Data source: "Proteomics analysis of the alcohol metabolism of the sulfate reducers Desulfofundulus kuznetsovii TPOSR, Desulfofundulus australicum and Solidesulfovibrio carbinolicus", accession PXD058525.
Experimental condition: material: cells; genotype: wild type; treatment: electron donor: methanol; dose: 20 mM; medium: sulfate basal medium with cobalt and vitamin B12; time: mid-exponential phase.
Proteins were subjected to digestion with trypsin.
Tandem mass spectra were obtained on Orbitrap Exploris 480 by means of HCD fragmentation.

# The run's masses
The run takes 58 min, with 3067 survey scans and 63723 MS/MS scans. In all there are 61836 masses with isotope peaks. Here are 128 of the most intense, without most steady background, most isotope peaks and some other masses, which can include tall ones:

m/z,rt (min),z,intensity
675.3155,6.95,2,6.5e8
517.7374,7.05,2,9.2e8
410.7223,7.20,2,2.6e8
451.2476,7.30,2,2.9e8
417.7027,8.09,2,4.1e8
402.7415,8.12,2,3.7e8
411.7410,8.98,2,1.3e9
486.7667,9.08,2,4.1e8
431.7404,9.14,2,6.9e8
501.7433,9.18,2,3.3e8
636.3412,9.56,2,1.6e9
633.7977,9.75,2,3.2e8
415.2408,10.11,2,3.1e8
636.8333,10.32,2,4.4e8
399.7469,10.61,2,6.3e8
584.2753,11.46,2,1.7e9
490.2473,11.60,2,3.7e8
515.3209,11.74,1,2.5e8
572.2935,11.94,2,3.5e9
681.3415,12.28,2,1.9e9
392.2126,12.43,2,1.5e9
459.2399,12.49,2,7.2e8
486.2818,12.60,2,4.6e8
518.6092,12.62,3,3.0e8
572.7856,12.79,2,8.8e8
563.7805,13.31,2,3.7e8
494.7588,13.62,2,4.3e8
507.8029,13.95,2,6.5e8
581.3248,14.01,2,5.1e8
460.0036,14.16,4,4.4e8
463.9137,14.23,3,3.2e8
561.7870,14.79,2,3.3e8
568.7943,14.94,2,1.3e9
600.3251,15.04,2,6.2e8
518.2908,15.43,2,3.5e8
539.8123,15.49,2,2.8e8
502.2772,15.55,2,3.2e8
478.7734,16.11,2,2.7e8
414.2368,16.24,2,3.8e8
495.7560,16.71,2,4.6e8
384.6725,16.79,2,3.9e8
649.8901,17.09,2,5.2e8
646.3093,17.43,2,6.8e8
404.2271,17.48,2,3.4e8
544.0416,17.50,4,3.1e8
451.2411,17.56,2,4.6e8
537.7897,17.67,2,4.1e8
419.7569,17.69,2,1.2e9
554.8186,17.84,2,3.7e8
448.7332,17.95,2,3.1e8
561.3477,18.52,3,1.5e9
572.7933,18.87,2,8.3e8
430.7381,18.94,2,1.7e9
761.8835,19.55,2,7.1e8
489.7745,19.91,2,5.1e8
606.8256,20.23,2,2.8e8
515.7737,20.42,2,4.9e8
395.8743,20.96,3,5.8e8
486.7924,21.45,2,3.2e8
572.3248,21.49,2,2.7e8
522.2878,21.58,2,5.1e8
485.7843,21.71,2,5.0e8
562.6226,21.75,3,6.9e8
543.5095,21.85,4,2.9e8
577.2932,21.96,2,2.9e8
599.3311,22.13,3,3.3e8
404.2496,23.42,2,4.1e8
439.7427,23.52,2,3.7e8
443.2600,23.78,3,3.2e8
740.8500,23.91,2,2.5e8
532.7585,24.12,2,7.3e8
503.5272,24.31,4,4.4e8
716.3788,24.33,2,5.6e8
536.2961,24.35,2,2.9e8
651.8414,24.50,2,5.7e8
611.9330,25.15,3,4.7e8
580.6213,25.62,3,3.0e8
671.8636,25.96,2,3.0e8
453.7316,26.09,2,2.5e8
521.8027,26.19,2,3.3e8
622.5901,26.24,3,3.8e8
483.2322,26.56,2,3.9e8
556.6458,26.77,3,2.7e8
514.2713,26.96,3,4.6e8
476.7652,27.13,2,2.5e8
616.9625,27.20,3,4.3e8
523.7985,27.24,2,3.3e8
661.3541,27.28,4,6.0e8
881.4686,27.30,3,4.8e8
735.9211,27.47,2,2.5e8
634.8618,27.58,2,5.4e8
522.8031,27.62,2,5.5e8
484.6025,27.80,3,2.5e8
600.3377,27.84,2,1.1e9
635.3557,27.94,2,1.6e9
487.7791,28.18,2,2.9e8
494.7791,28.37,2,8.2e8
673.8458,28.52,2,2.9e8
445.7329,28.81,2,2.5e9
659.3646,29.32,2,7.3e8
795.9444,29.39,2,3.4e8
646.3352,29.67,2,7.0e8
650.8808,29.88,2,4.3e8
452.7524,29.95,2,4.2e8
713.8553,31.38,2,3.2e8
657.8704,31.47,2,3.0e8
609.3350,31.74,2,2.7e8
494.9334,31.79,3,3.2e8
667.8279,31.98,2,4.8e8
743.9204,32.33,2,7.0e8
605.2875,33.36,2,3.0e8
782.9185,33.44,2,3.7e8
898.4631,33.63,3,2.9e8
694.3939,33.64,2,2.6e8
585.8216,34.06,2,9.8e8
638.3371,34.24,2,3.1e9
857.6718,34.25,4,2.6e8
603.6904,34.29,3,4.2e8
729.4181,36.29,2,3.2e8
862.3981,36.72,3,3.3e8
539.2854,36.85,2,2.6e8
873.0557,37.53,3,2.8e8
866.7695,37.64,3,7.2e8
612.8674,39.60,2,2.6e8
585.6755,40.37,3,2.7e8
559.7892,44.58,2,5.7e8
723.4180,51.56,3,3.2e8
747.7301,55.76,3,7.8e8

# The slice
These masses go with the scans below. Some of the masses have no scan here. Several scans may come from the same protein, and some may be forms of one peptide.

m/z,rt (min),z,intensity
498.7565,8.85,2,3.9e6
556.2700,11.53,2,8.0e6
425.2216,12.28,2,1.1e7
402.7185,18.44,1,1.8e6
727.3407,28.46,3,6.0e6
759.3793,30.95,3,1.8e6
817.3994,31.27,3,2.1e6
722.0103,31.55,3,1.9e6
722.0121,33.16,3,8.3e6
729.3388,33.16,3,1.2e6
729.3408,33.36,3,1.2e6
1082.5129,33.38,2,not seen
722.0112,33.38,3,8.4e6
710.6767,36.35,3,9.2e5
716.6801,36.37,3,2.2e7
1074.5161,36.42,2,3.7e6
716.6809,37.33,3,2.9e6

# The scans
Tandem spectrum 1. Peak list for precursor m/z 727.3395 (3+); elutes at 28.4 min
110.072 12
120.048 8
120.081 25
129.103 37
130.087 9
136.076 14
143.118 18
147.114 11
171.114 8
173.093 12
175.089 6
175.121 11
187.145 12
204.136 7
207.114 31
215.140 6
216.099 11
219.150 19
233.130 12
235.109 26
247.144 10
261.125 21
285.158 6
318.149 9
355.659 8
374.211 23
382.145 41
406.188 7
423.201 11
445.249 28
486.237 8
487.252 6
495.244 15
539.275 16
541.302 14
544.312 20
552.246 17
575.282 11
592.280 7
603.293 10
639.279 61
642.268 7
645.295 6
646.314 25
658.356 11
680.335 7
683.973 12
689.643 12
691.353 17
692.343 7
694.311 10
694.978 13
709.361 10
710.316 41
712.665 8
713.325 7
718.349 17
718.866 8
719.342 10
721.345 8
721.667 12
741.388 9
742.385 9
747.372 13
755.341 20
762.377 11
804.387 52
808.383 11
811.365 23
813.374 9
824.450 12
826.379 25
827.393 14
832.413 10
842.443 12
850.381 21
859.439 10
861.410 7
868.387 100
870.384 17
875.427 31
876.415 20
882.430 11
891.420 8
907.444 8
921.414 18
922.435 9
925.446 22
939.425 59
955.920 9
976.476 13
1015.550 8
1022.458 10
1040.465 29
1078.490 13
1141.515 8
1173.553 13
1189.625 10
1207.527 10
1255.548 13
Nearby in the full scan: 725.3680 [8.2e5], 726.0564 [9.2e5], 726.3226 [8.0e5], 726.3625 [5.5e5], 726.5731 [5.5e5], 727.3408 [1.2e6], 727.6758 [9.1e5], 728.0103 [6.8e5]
Assignments: immonium F = 120.081 | immonium Y = 136.076 | internal AV-CO = 143.118 | internal AV = 171.114 | internal TA = 173.093 | y1 = 175.121 | a2 = 207.114 | internal NT = 216.099 | internal PY-CO = 233.130 | b2 = 235.109 | internal PY = 261.125 | internal AVN = 285.158 | y6^2 = 355.659 | internal PYL = 374.211 | b3 = 382.145 | y7^2 = 406.188 | y3 = 423.201 | internal PYLA = 445.249 | internal PYLAV = 544.312 | y4 = 552.246 | y5-CH4SO = 575.282 | y5 = 639.279 | b5 = 642.268 | y6-CH4SO = 646.314 | internal PYLAVN = 658.356 | y6 = 710.316 | y14^2 = 713.325 | parent-H2O^3 = 721.345 | parent-NH3^3 = 721.667 | b6 = 755.341 | y8-CH4SO = 804.387 | b7-H2O = 808.383 | y7 = 811.365 | b7 = 826.379 | y8-H2O = 850.381 | y8 = 868.387 | y9-CH4SO = 875.427 | y17-NH3^2 = 891.420 | b8-H2O = 907.444 | y9-H2O = 921.414 | b8 = 925.446 | y9 = 939.425 | y10-CH4SO = 976.476 | b9-NH3 = 1022.458 | y10 = 1040.465 | y11 = 1141.515 | y12 = 1255.548
Candidate: SFM(ox)PYLAVNTTAGTASEM(ox)TR
Confidence: secure
Next best: nothing close
Protein: L-threonine dehydrogenase (C3Y92_00550, A0A4P6HFU0, Solidesulfovibrio carbinolicus)

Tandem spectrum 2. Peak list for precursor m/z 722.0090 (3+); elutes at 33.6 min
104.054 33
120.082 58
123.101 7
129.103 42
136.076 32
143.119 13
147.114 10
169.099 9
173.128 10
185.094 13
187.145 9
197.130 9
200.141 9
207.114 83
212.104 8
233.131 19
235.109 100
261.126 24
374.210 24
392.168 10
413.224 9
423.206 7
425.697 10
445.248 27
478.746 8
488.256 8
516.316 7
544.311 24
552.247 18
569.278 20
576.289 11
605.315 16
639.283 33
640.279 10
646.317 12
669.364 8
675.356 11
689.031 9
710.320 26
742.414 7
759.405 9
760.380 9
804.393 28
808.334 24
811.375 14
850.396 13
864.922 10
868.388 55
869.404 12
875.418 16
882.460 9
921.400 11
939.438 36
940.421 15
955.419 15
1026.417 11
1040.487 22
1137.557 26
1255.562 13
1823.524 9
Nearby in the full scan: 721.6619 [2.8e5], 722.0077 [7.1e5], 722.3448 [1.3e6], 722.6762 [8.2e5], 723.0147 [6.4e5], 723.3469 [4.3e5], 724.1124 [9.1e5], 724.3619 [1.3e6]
Relative to scan 1, the neutral mass is about 15.99 Da lighter. Recurring here: scan 1's y4, y5, y6, y7, y8, y9, y10 and y12.
Assignments: immonium M = 104.054 | immonium F = 120.082 | immonium Y = 136.076 | a2 = 207.114 | y3^2 = 212.104 | internal PY-CO = 233.131 | b2 = 235.109 | internal PY = 261.126 | internal PYL = 374.210 | internal MPY = 392.168 | y3 = 423.206 | y8-H2O^2 = 425.697 | internal PYLA = 445.248 | y4 = 552.247 | y5 = 639.283 | y6-CH4SO = 646.317 | y6 = 710.320 | y8-CH4SO = 804.393 | y7 = 811.375 | y8-H2O = 850.396 | y8 = 868.388 | y9-H2O = 921.400 | y9 = 939.438 | y10 = 1040.487 | y12 = 1255.562
Candidate: SFMPYLAVNTTAGTASEM(ox)TR
Confidence: secure
Next best: nothing close
Protein: L-threonine dehydrogenase (C3Y92_00550, A0A4P6HFU0, Solidesulfovibrio carbinolicus)

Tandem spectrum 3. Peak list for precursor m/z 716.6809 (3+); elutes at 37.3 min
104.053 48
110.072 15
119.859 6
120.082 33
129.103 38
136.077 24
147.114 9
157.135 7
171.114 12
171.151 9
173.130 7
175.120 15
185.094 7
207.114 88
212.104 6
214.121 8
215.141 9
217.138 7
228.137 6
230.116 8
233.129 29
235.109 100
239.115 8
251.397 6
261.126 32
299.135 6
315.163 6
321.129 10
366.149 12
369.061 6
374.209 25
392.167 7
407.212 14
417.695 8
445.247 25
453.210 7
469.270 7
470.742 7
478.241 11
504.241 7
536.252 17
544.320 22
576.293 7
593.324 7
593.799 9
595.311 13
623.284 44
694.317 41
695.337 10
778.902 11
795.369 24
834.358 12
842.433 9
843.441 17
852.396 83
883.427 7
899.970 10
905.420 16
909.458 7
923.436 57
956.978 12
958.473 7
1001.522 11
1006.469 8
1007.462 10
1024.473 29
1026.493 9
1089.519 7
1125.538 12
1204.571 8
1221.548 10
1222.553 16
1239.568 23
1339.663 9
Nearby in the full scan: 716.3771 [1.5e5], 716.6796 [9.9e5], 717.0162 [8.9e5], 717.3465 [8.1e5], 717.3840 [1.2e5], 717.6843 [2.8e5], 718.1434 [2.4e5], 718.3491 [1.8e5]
Relative to scan 2, the neutral mass is about 15.98 Da lighter. The peaks in common include scan 2's b2. Shifted by that mass: scan 2's y3 to 407.212, y4 to 536.252, y5 to 623.284, y8 to 852.396, y9 to 923.436.
Assignments: immonium M = 104.053 | immonium F = 120.082 | immonium Y = 136.077 | internal AV = 171.114 | y1 = 175.120 | a2 = 207.114 | internal TAG-H2O = 212.104 | internal VN = 214.121 | internal TAG = 230.116 | internal PY-CO = 233.129 | b2 = 235.109 | internal PY = 261.126 | b3 = 366.149 | internal PYL = 374.209 | internal MPY = 392.167 | y3 = 407.212 | y8-H2O^2 = 417.695 | internal PYLA = 445.247 | y9-H2O^2 = 453.210 | y4 = 536.252 | internal PYLAV = 544.320 | y5 = 623.284 | y6 = 694.317 | y7 = 795.369 | y8 = 852.396 | y17-NH3^2 = 883.427 | y9-H2O = 905.420 | b8 = 909.458 | y9 = 923.436 | b9-NH3 = 1006.469 | y10-NH3 = 1007.462 | y10 = 1024.473 | y11 = 1125.538 | y12-H2O = 1221.548 | y12-NH3 = 1222.553 | y12 = 1239.568
Candidate: SFMPYLAVNTTAGTASEMTR
Confidence: secure
Next best: nothing close
Protein: L-threonine dehydrogenase (C3Y92_00550, A0A4P6HFU0, Solidesulfovibrio carbinolicus)

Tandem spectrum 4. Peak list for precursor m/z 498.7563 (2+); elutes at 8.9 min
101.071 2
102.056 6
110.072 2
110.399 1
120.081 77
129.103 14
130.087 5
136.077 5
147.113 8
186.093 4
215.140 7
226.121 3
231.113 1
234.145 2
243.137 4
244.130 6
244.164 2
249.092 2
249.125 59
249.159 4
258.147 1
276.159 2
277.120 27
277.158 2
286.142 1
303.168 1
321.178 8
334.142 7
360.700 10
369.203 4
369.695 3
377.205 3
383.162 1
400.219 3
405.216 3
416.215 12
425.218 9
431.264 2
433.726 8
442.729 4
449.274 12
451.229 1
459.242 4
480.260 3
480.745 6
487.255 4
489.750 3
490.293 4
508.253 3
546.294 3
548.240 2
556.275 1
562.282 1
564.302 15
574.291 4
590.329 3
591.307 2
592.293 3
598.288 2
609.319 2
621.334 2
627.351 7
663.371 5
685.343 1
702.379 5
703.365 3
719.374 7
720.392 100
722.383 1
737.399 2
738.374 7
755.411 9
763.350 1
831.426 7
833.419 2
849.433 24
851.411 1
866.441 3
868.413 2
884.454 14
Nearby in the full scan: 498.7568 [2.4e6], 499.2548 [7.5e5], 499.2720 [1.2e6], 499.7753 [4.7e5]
Assignments: immonium E = 102.056 | immonium F = 120.081 | y1-H2O = 129.103 | y1-NH3 = 130.087 | y1 = 147.113 | y2 = 234.145 | internal DK = 244.130 | a2 = 249.125 | b2 = 277.120 | internal EGV = 286.142 | y3-H2O = 303.168 | y3 = 321.178 | b3 = 334.142 | y7^2 = 360.700 | internal GVDK = 400.219 | y8-H2O^2 = 416.215 | y8^2 = 425.218 | y4-H2O = 431.264 | y4 = 449.274 | parent-H2O^2 = 489.750 | y5-H2O = 546.294 | b5 = 548.240 | y5 = 564.302 | y6 = 663.371 | y7-H2O = 702.379 | y7-NH3 = 703.365 | y7 = 720.392 | y8-H2O = 831.426 | y8 = 849.433
Candidate: FEGVDKSSK
Confidence: secure
Next best: nothing close
Protein: L-threonine dehydrogenase (C3Y92_00550, A0A4P6HFU0, Solidesulfovibrio carbinolicus)

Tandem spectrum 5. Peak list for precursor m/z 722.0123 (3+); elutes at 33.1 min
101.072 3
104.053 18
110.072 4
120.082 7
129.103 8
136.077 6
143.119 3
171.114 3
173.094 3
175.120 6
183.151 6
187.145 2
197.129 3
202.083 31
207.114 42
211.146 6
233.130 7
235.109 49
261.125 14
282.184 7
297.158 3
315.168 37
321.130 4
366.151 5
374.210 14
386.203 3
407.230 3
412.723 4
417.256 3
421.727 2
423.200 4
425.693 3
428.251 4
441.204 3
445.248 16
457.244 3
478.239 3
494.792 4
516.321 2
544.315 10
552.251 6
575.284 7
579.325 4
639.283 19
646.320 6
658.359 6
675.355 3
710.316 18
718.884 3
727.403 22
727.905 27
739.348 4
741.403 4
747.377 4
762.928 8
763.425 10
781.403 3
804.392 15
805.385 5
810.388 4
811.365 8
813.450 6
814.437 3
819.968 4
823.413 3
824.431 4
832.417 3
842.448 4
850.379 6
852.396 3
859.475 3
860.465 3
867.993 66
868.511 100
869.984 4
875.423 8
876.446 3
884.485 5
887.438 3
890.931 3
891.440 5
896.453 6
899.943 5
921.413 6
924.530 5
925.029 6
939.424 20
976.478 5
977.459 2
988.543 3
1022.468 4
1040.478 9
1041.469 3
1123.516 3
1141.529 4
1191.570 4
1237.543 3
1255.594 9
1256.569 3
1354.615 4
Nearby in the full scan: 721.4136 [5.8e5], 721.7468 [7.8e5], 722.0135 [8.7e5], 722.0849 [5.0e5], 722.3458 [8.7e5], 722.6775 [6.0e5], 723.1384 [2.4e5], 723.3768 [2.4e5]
Same precursor as scan 2. Recurring here: scan 2's b2, y3, y4, y5, y6, y7, y9 and y10.
Assignments: immonium M = 104.053 | immonium F = 120.082 | immonium Y = 136.077 | y1 = 175.120 | a2 = 207.114 | b2 = 235.109 | internal VNT-H2O = 297.158 | internal VNT = 315.168 | b3 = 366.151 | internal PYL = 374.210 | internal AVNT = 386.203 | y3 = 423.200 | y8-H2O^2 = 425.693 | internal PYLA = 445.248 | internal PYLAV = 544.315 | y4 = 552.251 | y5-CH4SO = 575.284 | y5 = 639.283 | y6-CH4SO = 646.320 | internal PYLAVN = 658.359 | y6 = 710.316 | b6 = 739.348 | y8-CH4SO = 804.392 | b7 = 810.388 | y7 = 811.365 | y8-H2O = 850.379 | y9-CH4SO = 875.423 | y17-H2O^2 = 890.931 | b8-H2O = 891.440 | y17^2 = 899.943 | y9-H2O = 921.413 | y9 = 939.424 | y10-CH4SO = 976.478 | y10-H2O = 1022.468 | y10 = 1040.478 | y11-H2O = 1123.516 | y11 = 1141.529 | y12-CH4SO = 1191.570 | y12-H2O = 1237.543 | y13 = 1354.615
Candidate: SFMPYLAVNTTAGTASEM(ox)TR
Confidence: secure
Next best: nothing close
Protein: L-threonine dehydrogenase (C3Y92_00550, A0A4P6HFU0, Solidesulfovibrio carbinolicus)

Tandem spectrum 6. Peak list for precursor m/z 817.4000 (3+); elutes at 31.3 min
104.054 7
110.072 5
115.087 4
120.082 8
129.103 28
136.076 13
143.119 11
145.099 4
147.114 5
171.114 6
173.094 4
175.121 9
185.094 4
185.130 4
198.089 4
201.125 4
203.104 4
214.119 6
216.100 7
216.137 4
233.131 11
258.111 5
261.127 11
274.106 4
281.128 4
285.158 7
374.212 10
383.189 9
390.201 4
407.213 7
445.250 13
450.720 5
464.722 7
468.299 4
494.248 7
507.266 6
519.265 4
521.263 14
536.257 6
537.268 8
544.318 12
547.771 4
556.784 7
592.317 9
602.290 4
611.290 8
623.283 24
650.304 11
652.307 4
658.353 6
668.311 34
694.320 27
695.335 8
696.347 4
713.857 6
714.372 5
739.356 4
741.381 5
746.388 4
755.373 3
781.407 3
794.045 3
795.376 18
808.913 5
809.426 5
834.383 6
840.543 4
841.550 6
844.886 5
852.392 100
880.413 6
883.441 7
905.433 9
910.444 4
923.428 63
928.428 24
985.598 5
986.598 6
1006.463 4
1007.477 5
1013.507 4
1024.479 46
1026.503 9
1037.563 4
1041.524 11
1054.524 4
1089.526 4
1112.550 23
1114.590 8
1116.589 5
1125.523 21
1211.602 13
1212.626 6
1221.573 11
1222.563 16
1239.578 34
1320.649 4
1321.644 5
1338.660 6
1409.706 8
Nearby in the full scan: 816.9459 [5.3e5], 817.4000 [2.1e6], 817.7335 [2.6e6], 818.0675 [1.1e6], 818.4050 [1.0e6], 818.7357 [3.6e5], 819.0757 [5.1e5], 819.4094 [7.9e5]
Relative to scan 3, this peptide measures about 302.16 Da heavier. Shared peaks include scan 3's y5, y6, y7, y8, y9, y10, y11 and y12. Moved by the same mass: that scan's b2 to 537.268 (b5 here), b3 to 668.311 (b6 here), b8 to 1211.602 (b11 here).
Assignments: immonium M = 104.054 | immonium F = 120.082 | immonium Y = 136.076 | internal AV-CO = 143.119 | internal TA-CO = 145.099 | internal AV = 171.114 | internal TA = 173.094 | y1 = 175.121 | internal TT-H2O = 185.094 | internal LA = 185.130 | internal NT-H2O = 198.089 | internal TT = 203.104 | internal VN = 214.119 | internal NT = 216.100 | internal SK = 216.137 | internal PY-CO = 233.131 | internal PY = 261.127 | b3-H2O = 285.158 | internal PYL = 374.212 | b7^2 = 383.189 | b4 = 390.201 | y3 = 407.213 | internal PYLA = 445.250 | b8^2 = 464.722 | internal KSFM = 494.248 | b5-H2O = 519.265 | b9^2 = 521.263 | y4 = 536.257 | b5 = 537.268 | internal PYLAV = 544.318 | b10-H2O^2 = 547.771 | b10^2 = 556.784 | y12-H2O^2 = 611.290 | y5 = 623.283 | b6-H2O = 650.304 | b6 = 668.311 | y6 = 694.320 | y14-H2O^2 = 696.347 | b13^2 = 713.857 | b14-H2O^2 = 755.373 | y7 = 795.376 | y8-H2O = 834.383 | y8 = 852.392 | y17-NH3^2 = 883.441 | b18-H2O^2 = 905.433 | y9 = 923.428 | b8 = 928.428 | y10-H2O = 1006.463 | b20-H2O^2 = 1013.507 | y10 = 1024.479 | b9 = 1041.524 | b10 = 1112.550 | y11 = 1125.523 | b11 = 1211.602 | y12-H2O = 1221.573 | y12-NH3 = 1222.563 | y12 = 1239.578 | y13-H2O = 1320.649 | y13-H2O 13C = 1321.644 | y13 = 1338.660 | b13-NH3 = 1409.706
Candidate: SSKSFMPYLAVNTTAGTASEMTR
Confidence: secure
Next best: nothing close
Protein: L-threonine dehydrogenase (C3Y92_00550, A0A4P6HFU0, Solidesulfovibrio carbinolicus)

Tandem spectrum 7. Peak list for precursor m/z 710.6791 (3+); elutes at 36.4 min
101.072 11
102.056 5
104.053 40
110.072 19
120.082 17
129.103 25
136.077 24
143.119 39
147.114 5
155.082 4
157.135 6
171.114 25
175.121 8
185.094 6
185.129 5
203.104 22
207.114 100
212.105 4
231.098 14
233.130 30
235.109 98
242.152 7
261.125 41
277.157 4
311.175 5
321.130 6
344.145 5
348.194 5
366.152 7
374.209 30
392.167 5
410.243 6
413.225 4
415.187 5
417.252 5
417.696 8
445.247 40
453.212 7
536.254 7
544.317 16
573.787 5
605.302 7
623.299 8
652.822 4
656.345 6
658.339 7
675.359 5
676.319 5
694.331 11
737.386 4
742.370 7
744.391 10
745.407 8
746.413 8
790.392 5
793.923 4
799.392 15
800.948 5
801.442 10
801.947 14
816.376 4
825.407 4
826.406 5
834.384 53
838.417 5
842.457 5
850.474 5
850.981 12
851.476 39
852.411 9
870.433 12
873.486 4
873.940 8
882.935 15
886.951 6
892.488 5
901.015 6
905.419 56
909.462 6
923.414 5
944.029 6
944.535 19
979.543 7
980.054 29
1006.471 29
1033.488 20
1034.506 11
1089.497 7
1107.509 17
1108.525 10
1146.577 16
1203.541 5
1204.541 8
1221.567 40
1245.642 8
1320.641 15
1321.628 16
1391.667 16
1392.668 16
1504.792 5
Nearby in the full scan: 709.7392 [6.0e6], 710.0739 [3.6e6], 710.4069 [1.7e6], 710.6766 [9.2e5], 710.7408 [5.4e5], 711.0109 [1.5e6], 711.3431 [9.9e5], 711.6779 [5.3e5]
Compared with scan 3, this peptide measures about 18.01 Da lighter. Recurring here: that scan's b2, b3, b8, y1, y4 and y6. Moved by the same mass: scan 3's y8 to 834.384, y9 to 905.419, y10 to 1006.471, y11 to 1107.509, y12 to 1221.567.
Assignments: immonium E = 102.056 | immonium M = 104.053 | immonium F = 120.082 | immonium Y = 136.077 | internal AV-CO = 143.119 | internal T(-h2o)A = 155.082 | internal LA-CO = 157.135 | internal AV = 171.114 | y1 = 175.121 | internal TT-H2O = 185.094 | internal LA = 185.129 | internal TT = 203.104 | a2 = 207.114 | internal AGT(-h2o) = 212.105 | internal PY-CO = 233.130 | b2 = 235.109 | internal PY = 261.125 | internal YL = 277.157 | internal YLA = 348.194 | b3 = 366.152 | internal PYL = 374.209 | internal MPY = 392.167 | y8^2 = 417.696 | internal PYLA = 445.247 | y9^2 = 453.212 | y4 = 536.254 | internal PYLAV = 544.317 | y6-H2O = 676.319 | y6 = 694.331 | y8-H2O = 816.376 | y16-H2O^2 = 825.407 | y8 = 834.384 | y17-H2O^2 = 873.940 | y17^2 = 882.935 | y9 = 905.419 | b8 = 909.462 | y10 = 1006.471 | y11-H2O = 1089.497 | y11 = 1107.509 | y12-H2O = 1203.541 | y12-NH3 = 1204.541 | y12 = 1221.567 | y13 = 1320.641 | y14 = 1391.667 | y14 13C = 1392.668
Candidate: SFMPYLAVNTTAGT(-h2o)ASEMTR
Confidence: favoured
Next best: SFMPYLAVNTTAGTAS(-h2o)EMTR (outside chance)
Same sequence; the site is what is uncertain.
Protein: L-threonine dehydrogenase (C3Y92_00550, A0A4P6HFU0, Solidesulfovibrio carbinolicus)

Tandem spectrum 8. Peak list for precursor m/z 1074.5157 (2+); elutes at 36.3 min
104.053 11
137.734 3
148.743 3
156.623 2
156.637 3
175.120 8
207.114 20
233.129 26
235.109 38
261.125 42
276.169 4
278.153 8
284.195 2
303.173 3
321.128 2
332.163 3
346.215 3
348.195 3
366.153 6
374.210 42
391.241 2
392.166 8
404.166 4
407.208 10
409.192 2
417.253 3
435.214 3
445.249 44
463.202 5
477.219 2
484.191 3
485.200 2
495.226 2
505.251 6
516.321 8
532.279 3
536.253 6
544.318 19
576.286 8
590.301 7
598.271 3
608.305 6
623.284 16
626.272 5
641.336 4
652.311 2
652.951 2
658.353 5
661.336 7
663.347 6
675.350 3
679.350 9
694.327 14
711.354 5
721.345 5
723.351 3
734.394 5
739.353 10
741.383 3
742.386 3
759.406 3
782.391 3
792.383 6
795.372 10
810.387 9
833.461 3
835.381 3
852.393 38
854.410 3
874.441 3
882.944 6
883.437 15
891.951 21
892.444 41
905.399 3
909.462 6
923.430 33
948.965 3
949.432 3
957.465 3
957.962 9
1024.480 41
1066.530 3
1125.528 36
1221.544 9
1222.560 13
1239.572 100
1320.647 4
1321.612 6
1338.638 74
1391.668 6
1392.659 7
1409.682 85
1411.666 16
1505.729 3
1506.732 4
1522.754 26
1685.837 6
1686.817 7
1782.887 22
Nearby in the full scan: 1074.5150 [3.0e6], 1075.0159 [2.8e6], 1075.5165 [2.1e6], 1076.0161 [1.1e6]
Same neutral mass as scan 3, in a different charge state. The peaks in common include that scan's y5, y6, y7, y8, y9, y10, y11 and y12.
Assignments: immonium M = 104.053 | y1 = 175.120 | a2 = 207.114 | internal PY-CO = 233.129 | b2 = 235.109 | internal PY = 261.125 | y2 = 276.169 | internal YLA = 348.195 | b3 = 366.153 | internal PYL = 374.210 | internal MPY = 392.166 | y3 = 407.208 | internal PYLA = 445.249 | b4 = 463.202 | internal MPYL = 505.251 | y4 = 536.253 | internal PYLAV = 544.318 | a5 = 598.271 | y5 = 623.284 | b5 = 626.272 | y6 = 694.327 | a6 = 711.354 | b6-H2O = 721.345 | b6 = 739.353 | a7 = 782.391 | b7-H2O = 792.383 | y7 = 795.372 | b7 = 810.387 | y8 = 852.393 | y17-H2O^2 = 882.944 | y17-NH3^2 = 883.437 | y17^2 = 891.951 | y17^2 13C = 892.444 | b8 = 909.462 | y9 = 923.430 | y18^2 = 957.465 | y10 = 1024.480 | y11 = 1125.528 | y12-NH3 = 1222.560 | y12 = 1239.572 | y13-NH3 = 1321.612 | y13 = 1338.638 | y14-H2O = 1391.668 | y14-NH3 = 1392.659 | y14 = 1409.682 | y15-NH3 = 1505.729 | y15-NH3 13C = 1506.732 | y15 = 1522.754 | y16 = 1685.837 | y17 = 1782.887
Candidate: SFMPYLAVNTTAGTASEMTR
Confidence: secure
Next best: nothing close
Protein: L-threonine dehydrogenase (C3Y92_00550, A0A4P6HFU0, Solidesulfovibrio carbinolicus)

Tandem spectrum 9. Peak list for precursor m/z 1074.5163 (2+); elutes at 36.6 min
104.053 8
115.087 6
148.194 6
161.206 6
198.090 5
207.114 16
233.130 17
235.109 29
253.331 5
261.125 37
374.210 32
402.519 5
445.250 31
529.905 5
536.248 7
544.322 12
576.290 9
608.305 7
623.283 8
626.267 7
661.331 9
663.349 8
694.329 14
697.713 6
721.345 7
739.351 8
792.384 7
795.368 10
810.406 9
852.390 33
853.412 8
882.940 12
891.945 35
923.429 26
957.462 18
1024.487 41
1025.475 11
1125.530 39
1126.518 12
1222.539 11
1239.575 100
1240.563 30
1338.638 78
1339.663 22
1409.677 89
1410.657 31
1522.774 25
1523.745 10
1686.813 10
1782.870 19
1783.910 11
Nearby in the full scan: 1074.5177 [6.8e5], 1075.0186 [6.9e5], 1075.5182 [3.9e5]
The same precursor as scan 8 and at about the same time. Recurring here: that scan's y11, y12, y13, y14, y15, y17, y17^2 and y18^2.
Assignments: immonium M = 104.053 | a2 = 207.114 | internal PY-CO = 233.130 | b2 = 235.109 | internal PY = 261.125 | internal PYL = 374.210 | internal PYLA = 445.250 | y4 = 536.248 | y5 = 623.283 | b5 = 626.267 | y6 = 694.329 | b6-H2O = 721.345 | b6 = 739.351 | b7-H2O = 792.384 | y7 = 795.368 | y8 = 852.390 | y17-H2O^2 = 882.940 | y17^2 = 891.945 | y9 = 923.429 | y18^2 = 957.462 | y10 = 1024.487 | y11 = 1125.530 | y12-NH3 = 1222.539 | y12 = 1239.575 | y13 = 1338.638 | y14 = 1409.677 | y15 = 1522.774 | y17 = 1782.870
Candidate: SFMPYLAVNTTAGTASEMTR
Confidence: secure
Next best: nothing close
Protein: L-threonine dehydrogenase (C3Y92_00550, A0A4P6HFU0, Solidesulfovibrio carbinolicus)

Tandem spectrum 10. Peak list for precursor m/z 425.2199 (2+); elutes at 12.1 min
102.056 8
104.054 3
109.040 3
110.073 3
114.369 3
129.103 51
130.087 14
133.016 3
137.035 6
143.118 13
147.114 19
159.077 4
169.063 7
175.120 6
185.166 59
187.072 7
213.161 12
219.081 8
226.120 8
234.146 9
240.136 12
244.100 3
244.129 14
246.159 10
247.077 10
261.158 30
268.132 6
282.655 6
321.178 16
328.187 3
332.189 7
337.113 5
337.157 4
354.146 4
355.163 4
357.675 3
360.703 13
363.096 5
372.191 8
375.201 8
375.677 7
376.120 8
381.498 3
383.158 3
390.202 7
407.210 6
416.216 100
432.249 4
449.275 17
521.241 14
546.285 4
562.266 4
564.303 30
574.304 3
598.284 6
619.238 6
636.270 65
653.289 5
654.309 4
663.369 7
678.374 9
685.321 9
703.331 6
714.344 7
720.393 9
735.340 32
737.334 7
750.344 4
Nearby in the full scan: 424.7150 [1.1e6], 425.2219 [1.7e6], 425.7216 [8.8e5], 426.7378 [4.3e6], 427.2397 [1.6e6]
Compared with scan 4, this peptide measures about 147.07 Da lighter. Shared peaks include that scan's y1, y2, y3, y4, y5, y6, y7 and y7^2. Moved by the same mass: scan 4's b3 to 187.072 (b2 here).
Assignments: a1 = 102.056 | y1-H2O = 129.103 | y1-NH3 = 130.087 | y1 = 147.114 | a2 = 159.077 | b2-H2O = 169.063 | b2 = 187.072 | y2 = 234.146 | b3-H2O = 268.132 | y5^2 = 282.655 | y3 = 321.178 | y6^2 = 332.189 | y7^2 = 360.703 | b4-H2O = 383.158 | parent-H2O^2 = 416.216 | y4-NH3 = 432.249 | y4 = 449.275 | y5 = 564.303 | b6-H2O = 598.284 | y6 = 663.369 | b7-H2O = 685.321 | b7 = 703.331 | y7 = 720.393
Candidate: EGVDKSSK
Confidence: secure
Next best: nothing close
Protein: L-threonine dehydrogenase (C3Y92_00550, A0A4P6HFU0, Solidesulfovibrio carbinolicus)

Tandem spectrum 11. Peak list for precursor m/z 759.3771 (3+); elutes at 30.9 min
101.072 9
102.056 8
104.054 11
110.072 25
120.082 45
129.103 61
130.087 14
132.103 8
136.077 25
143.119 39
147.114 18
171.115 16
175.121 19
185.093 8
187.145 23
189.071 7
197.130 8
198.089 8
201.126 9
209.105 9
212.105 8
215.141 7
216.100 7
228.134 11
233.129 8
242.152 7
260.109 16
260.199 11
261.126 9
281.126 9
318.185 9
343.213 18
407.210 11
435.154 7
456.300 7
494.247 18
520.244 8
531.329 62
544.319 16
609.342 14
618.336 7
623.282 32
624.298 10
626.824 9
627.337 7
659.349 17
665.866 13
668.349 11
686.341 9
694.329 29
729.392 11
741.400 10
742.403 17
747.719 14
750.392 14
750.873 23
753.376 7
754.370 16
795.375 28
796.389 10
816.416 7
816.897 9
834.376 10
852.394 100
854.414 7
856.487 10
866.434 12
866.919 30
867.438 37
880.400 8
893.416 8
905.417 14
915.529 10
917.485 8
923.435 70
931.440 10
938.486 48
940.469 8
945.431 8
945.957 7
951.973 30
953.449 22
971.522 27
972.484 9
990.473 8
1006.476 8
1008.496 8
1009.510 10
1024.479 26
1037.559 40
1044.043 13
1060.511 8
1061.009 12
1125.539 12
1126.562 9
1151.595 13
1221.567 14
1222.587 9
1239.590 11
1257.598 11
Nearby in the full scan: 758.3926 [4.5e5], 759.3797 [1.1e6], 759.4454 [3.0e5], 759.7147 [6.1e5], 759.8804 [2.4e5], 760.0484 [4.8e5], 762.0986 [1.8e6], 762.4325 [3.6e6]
Compared with scan 3, this peptide measures about 128.09 Da heavier. Recurring here: that scan's y5, y6, y7, y8, y9, y10, y11 and y12. Shifted by that mass: scan 3's b3 to 494.247 (b4 here), b8 to 1037.559 (b9 here).
Assignments: immonium E = 102.056 | immonium M = 104.054 | immonium F = 120.082 | immonium Y = 136.077 | y1 = 175.121 | y3 = 407.210 | b4 = 494.247 | internal PYLAV = 544.319 | y5 = 623.282 | b11^2 = 626.824 | b12-H2O^2 = 668.349 | y6 = 694.329 | parent-H2O^3 = 753.376 | b6 = 754.370 | y7 = 795.375 | y8-H2O = 834.376 | y8 = 852.394 | b7 = 867.438 | y9-H2O = 905.417 | y9 = 923.435 | b8 = 938.486 | y10-H2O = 1006.476 | y10 = 1024.479 | b9 = 1037.559 | y11 = 1125.539 | b10 = 1151.595 | y12-H2O = 1221.567 | y12 = 1239.590
Candidate: KSFMPYLAVNTTAGTASEMTR
Confidence: secure
Next best: nothing close
Protein: L-threonine dehydrogenase (C3Y92_00550, A0A4P6HFU0, Solidesulfovibrio carbinolicus)

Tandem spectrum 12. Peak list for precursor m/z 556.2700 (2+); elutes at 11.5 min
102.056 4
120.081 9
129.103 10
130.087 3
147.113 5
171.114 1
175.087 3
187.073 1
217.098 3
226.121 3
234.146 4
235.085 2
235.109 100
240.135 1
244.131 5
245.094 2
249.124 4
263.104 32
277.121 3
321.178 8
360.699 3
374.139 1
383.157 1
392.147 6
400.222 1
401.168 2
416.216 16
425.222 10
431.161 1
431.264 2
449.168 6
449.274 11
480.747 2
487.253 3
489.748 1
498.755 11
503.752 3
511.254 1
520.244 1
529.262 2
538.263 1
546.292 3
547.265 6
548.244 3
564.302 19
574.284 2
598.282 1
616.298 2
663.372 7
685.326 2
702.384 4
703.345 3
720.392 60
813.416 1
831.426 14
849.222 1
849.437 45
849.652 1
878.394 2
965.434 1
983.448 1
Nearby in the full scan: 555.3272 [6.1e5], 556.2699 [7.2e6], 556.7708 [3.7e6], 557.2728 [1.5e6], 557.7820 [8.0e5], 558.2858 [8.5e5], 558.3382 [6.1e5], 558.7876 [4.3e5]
Relative to scan 4, this peptide measures about 115.03 Da heavier. The peaks in common include scan 4's y3, y4, y5, y6, y7, y7^2, y8 and y8^2. Shifted by that mass: scan 4's b2 to 392.147 (b3 here), b3 to 449.168 (b4 here).
Assignments: immonium E = 102.056 | immonium F = 120.081 | y1-H2O = 129.103 | y1-NH3 = 130.087 | y1 = 147.113 | internal EG = 187.073 | y2 = 234.146 | a2 = 235.109 | internal DK = 244.131 | b2-H2O = 245.094 | internal FE-CO = 249.124 | b2 = 263.104 | internal FE = 277.121 | y3 = 321.178 | y7^2 = 360.699 | b3-H2O = 374.139 | b3 = 392.147 | internal GVDK = 400.222 | internal EGVD = 401.168 | y8-H2O^2 = 416.216 | y8^2 = 425.222 | b4-H2O = 431.161 | y4-H2O = 431.264 | b4 = 449.168 | y4 = 449.274 | y9-H2O^2 = 489.748 | y9^2 = 498.755 | y5-H2O = 546.292 | parent-H2O^2 = 547.265 | y5 = 564.302 | y6 = 663.372 | y7-H2O = 702.384 | y7 = 720.392 | y8-H2O = 831.426 | y8 = 849.437 | b8 = 878.394 | b9 = 965.434
Candidate: DFEGVDKSSK
Confidence: secure
Next best: nothing close
Protein: L-threonine dehydrogenase (C3Y92_00550, A0A4P6HFU0, Solidesulfovibrio carbinolicus)

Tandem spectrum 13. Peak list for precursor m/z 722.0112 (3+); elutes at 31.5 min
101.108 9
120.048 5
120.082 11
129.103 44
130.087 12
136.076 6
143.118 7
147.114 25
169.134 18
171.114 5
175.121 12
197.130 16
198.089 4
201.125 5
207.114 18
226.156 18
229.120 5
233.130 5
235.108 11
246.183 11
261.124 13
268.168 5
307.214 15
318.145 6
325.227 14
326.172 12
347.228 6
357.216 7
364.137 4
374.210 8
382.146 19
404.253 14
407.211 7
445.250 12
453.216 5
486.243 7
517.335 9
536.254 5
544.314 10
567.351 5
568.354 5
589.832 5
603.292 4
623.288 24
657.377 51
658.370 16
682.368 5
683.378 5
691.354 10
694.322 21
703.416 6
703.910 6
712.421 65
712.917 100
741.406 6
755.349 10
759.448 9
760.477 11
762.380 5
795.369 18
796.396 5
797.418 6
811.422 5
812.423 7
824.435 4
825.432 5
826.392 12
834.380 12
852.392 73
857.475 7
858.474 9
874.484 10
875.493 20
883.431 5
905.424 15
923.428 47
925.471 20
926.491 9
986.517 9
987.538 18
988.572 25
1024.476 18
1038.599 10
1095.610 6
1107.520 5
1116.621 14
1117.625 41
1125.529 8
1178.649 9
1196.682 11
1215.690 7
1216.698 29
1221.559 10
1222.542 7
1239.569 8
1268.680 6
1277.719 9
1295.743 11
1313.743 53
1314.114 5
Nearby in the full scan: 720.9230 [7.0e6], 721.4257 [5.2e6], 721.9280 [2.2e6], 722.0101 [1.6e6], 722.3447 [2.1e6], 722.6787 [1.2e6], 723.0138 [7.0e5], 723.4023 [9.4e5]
Against scan 1, the neutral mass is about 15.98 Da lighter. Shared peaks include that scan's b2, b3, b6, b7 and y1. Moved by the same mass: scan 1's y3 to 407.211, y4 to 536.254, y5 to 623.288, y6 to 694.322, y7 to 795.369.
Assignments: immonium F = 120.082 | immonium Y = 136.076 | y1 = 175.121 | a2 = 207.114 | b2 = 235.108 | b3-CH4SO = 318.145 | b3-H2O = 364.137 | internal PYL = 374.210 | b3 = 382.146 | y3 = 407.211 | internal PYLA = 445.250 | y9-H2O^2 = 453.216 | y4 = 536.254 | internal PYLAV = 544.314 | y5 = 623.288 | b6-CH4SO = 691.354 | y6 = 694.322 | b6 = 755.349 | y7 = 795.369 | b7 = 826.392 | y8-H2O = 834.380 | y8 = 852.392 | y17-NH3^2 = 883.431 | y9-H2O = 905.424 | y9 = 923.428 | y10 = 1024.476 | y11-H2O = 1107.520 | y11 = 1125.529 | y12-H2O = 1221.559 | y12-NH3 = 1222.542 | y12 = 1239.569
Candidate: SFM(ox)PYLAVNTTAGTASEMTR
Confidence: secure
Next best: nothing close
Protein: L-threonine dehydrogenase (C3Y92_00550, A0A4P6HFU0, Solidesulfovibrio carbinolicus)
Likely interfering peptide: KPVEIDELLGTVK (2+, m/z 720.92): y1 = 147.114 | b2 = 226.156 | y2 = 246.183 | b3 = 325.227 | y4 = 404.253 | y5 = 517.335 | b5 = 567.351 | b7 = 811.422 | y10 = 1116.621 | y11 = 1215.690

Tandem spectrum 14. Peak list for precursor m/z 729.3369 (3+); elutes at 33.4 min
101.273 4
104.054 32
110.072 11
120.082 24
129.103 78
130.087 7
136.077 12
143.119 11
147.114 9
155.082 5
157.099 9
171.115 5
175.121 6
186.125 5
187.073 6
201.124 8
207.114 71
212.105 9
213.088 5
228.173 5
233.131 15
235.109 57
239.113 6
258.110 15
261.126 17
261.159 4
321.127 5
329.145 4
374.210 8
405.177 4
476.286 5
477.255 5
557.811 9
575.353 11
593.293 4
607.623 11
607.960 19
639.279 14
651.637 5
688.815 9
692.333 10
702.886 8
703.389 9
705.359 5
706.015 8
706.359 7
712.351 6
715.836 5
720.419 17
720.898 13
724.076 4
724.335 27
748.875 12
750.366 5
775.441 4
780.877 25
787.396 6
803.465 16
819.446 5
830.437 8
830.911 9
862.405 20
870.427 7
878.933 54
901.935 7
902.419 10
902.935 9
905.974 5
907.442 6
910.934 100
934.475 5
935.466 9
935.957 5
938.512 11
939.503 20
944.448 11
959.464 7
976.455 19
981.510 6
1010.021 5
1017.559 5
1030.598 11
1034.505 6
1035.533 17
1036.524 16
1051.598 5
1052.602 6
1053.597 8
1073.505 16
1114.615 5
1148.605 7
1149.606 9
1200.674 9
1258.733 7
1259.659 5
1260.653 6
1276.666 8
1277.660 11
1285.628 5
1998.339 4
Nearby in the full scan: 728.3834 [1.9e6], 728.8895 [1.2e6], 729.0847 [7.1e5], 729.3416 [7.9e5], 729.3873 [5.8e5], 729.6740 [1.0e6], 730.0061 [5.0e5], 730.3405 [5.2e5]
Assignments: immonium M = 104.054 | immonium F = 120.082 | immonium Y = 136.077 | y1 = 175.121 | a2 = 207.114 | y3^2 = 212.105 | b2 = 235.109 | internal PYL = 374.210 | y17^3 = 607.623 | y17^3 13C = 607.960 | y12^2 = 639.279 | y13^2 = 688.815 | y14-CH4SO^2 = 692.333 | y14^2 = 724.335 | y15-CH4SO^2 = 748.875 | y15^2 = 780.877 | y16^2 = 862.405 | y17-CH4SO^2 = 878.933 | y17-H2O^2 = 901.935 | y17-NH3^2 = 902.419 | y17^2 = 910.934 | y18^2 = 976.455
Candidate: SFMPYLAVNTTAGTASEM(ox)TR, carrying a sodium ion in place of a proton (+21.982 Da) at an undetermined site
Confidence: uncertain
Next best: nothing close
Protein: L-threonine dehydrogenase (C3Y92_00550, A0A4P6HFU0, Solidesulfovibrio carbinolicus), if the peptide is right

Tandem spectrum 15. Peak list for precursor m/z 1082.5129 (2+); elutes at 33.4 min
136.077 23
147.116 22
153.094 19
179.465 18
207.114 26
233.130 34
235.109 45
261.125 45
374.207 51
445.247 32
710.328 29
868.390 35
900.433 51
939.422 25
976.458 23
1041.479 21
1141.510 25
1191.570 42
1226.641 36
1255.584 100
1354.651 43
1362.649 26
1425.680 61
The same neutral mass as scan 5, at another charge and at about the same time. Recurring here: that scan's b2, y6, y9 and y11.
Assignments: immonium Y = 136.077 | a2 = 207.114 | b2 = 235.109 | internal PYL = 374.207 | internal PYLA = 445.247 | y6 = 710.328 | y8 = 868.390 | y9 = 939.422 | y11 = 1141.510 | y12-CH4SO = 1191.570 | y12 = 1255.584 | y13 = 1354.651 | y14 = 1425.680
Candidate: SFMPYLAVNTTAGTASEM(ox)TR
Confidence: probable
Next best: nothing close
Protein: L-threonine dehydrogenase (C3Y92_00550, A0A4P6HFU0, Solidesulfovibrio carbinolicus)

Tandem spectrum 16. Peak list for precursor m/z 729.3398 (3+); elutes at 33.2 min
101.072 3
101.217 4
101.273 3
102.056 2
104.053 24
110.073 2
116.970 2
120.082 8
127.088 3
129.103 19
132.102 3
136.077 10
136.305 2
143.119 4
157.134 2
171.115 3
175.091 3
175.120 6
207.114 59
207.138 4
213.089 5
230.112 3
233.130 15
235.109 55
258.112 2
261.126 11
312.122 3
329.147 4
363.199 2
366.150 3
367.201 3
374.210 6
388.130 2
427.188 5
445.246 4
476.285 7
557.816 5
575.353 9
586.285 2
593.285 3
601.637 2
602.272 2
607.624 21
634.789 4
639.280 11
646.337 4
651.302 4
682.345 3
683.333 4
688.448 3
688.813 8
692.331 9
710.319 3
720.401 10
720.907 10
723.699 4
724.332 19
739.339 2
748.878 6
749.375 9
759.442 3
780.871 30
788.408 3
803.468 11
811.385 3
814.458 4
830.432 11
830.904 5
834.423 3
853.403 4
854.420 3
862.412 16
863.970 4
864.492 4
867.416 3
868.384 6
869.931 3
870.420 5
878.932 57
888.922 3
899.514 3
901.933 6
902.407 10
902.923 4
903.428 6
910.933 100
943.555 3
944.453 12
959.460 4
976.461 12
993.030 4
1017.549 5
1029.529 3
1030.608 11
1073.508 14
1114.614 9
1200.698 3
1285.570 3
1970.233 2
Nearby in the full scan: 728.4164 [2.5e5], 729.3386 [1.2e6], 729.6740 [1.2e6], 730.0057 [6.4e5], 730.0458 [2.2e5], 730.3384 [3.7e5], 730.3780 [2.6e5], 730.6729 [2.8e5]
Assignments: nothing assigned
Candidate: unknown

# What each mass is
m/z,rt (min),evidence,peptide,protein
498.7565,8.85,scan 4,FEGVDKSSK,L-threonine dehydrogenase (A0A4P6HFU0)
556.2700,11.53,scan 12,DFEGVDKSSK,L-threonine dehydrogenase (A0A4P6HFU0)
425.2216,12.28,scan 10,EGVDKSSK,L-threonine dehydrogenase (A0A4P6HFU0)
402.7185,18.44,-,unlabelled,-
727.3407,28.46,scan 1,SFM(ox)PYLAVNTTAGTASEM(ox)TR,L-threonine dehydrogenase (A0A4P6HFU0)
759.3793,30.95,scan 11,KSFMPYLAVNTTAGTASEMTR,L-threonine dehydrogenase (A0A4P6HFU0)
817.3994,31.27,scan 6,SSKSFMPYLAVNTTAGTASEMTR,L-threonine dehydrogenase (A0A4P6HFU0)
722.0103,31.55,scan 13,SFM(ox)PYLAVNTTAGTASEMTR,L-threonine dehydrogenase (A0A4P6HFU0)
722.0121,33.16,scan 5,SFMPYLAVNTTAGTASEM(ox)TR,L-threonine dehydrogenase (A0A4P6HFU0)
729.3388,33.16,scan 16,unlabelled,-
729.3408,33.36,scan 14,"SFMPYLAVNTTAGTASEM(ox)TR and a sodium ion in place of a proton (+21.982 Da), position not fixed by the fragments (only a guess)","L-threonine dehydrogenase (A0A4P6HFU0), if the peptide is right"
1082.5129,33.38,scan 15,SFMPYLAVNTTAGTASEM(ox)TR,L-threonine dehydrogenase (A0A4P6HFU0)
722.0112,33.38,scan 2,SFMPYLAVNTTAGTASEM(ox)TR,L-threonine dehydrogenase (A0A4P6HFU0)
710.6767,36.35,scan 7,SFMPYLAVNTTAGT(-h2o)ASEMTR (site uncertain),L-threonine dehydrogenase (A0A4P6HFU0)
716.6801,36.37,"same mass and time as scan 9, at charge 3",SFMPYLAVNTTAGTASEMTR,L-threonine dehydrogenase (A0A4P6HFU0)
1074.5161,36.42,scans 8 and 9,SFMPYLAVNTTAGTASEMTR,L-threonine dehydrogenase (A0A4P6HFU0)
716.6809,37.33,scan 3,SFMPYLAVNTTAGTASEMTR,L-threonine dehydrogenase (A0A4P6HFU0)

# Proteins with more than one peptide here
- Scans 1, 2, 3, 4, 5, 6, 7, 8, 9, 10, 11, 12, 13 and 15: 6 peptides of L-threonine dehydrogenase (C3Y92_00550, A0A4P6HFU0, Solidesulfovibrio carbinolicus). These scans cover residues 123-152 of its 393 residues. Scan 14 may belong here too.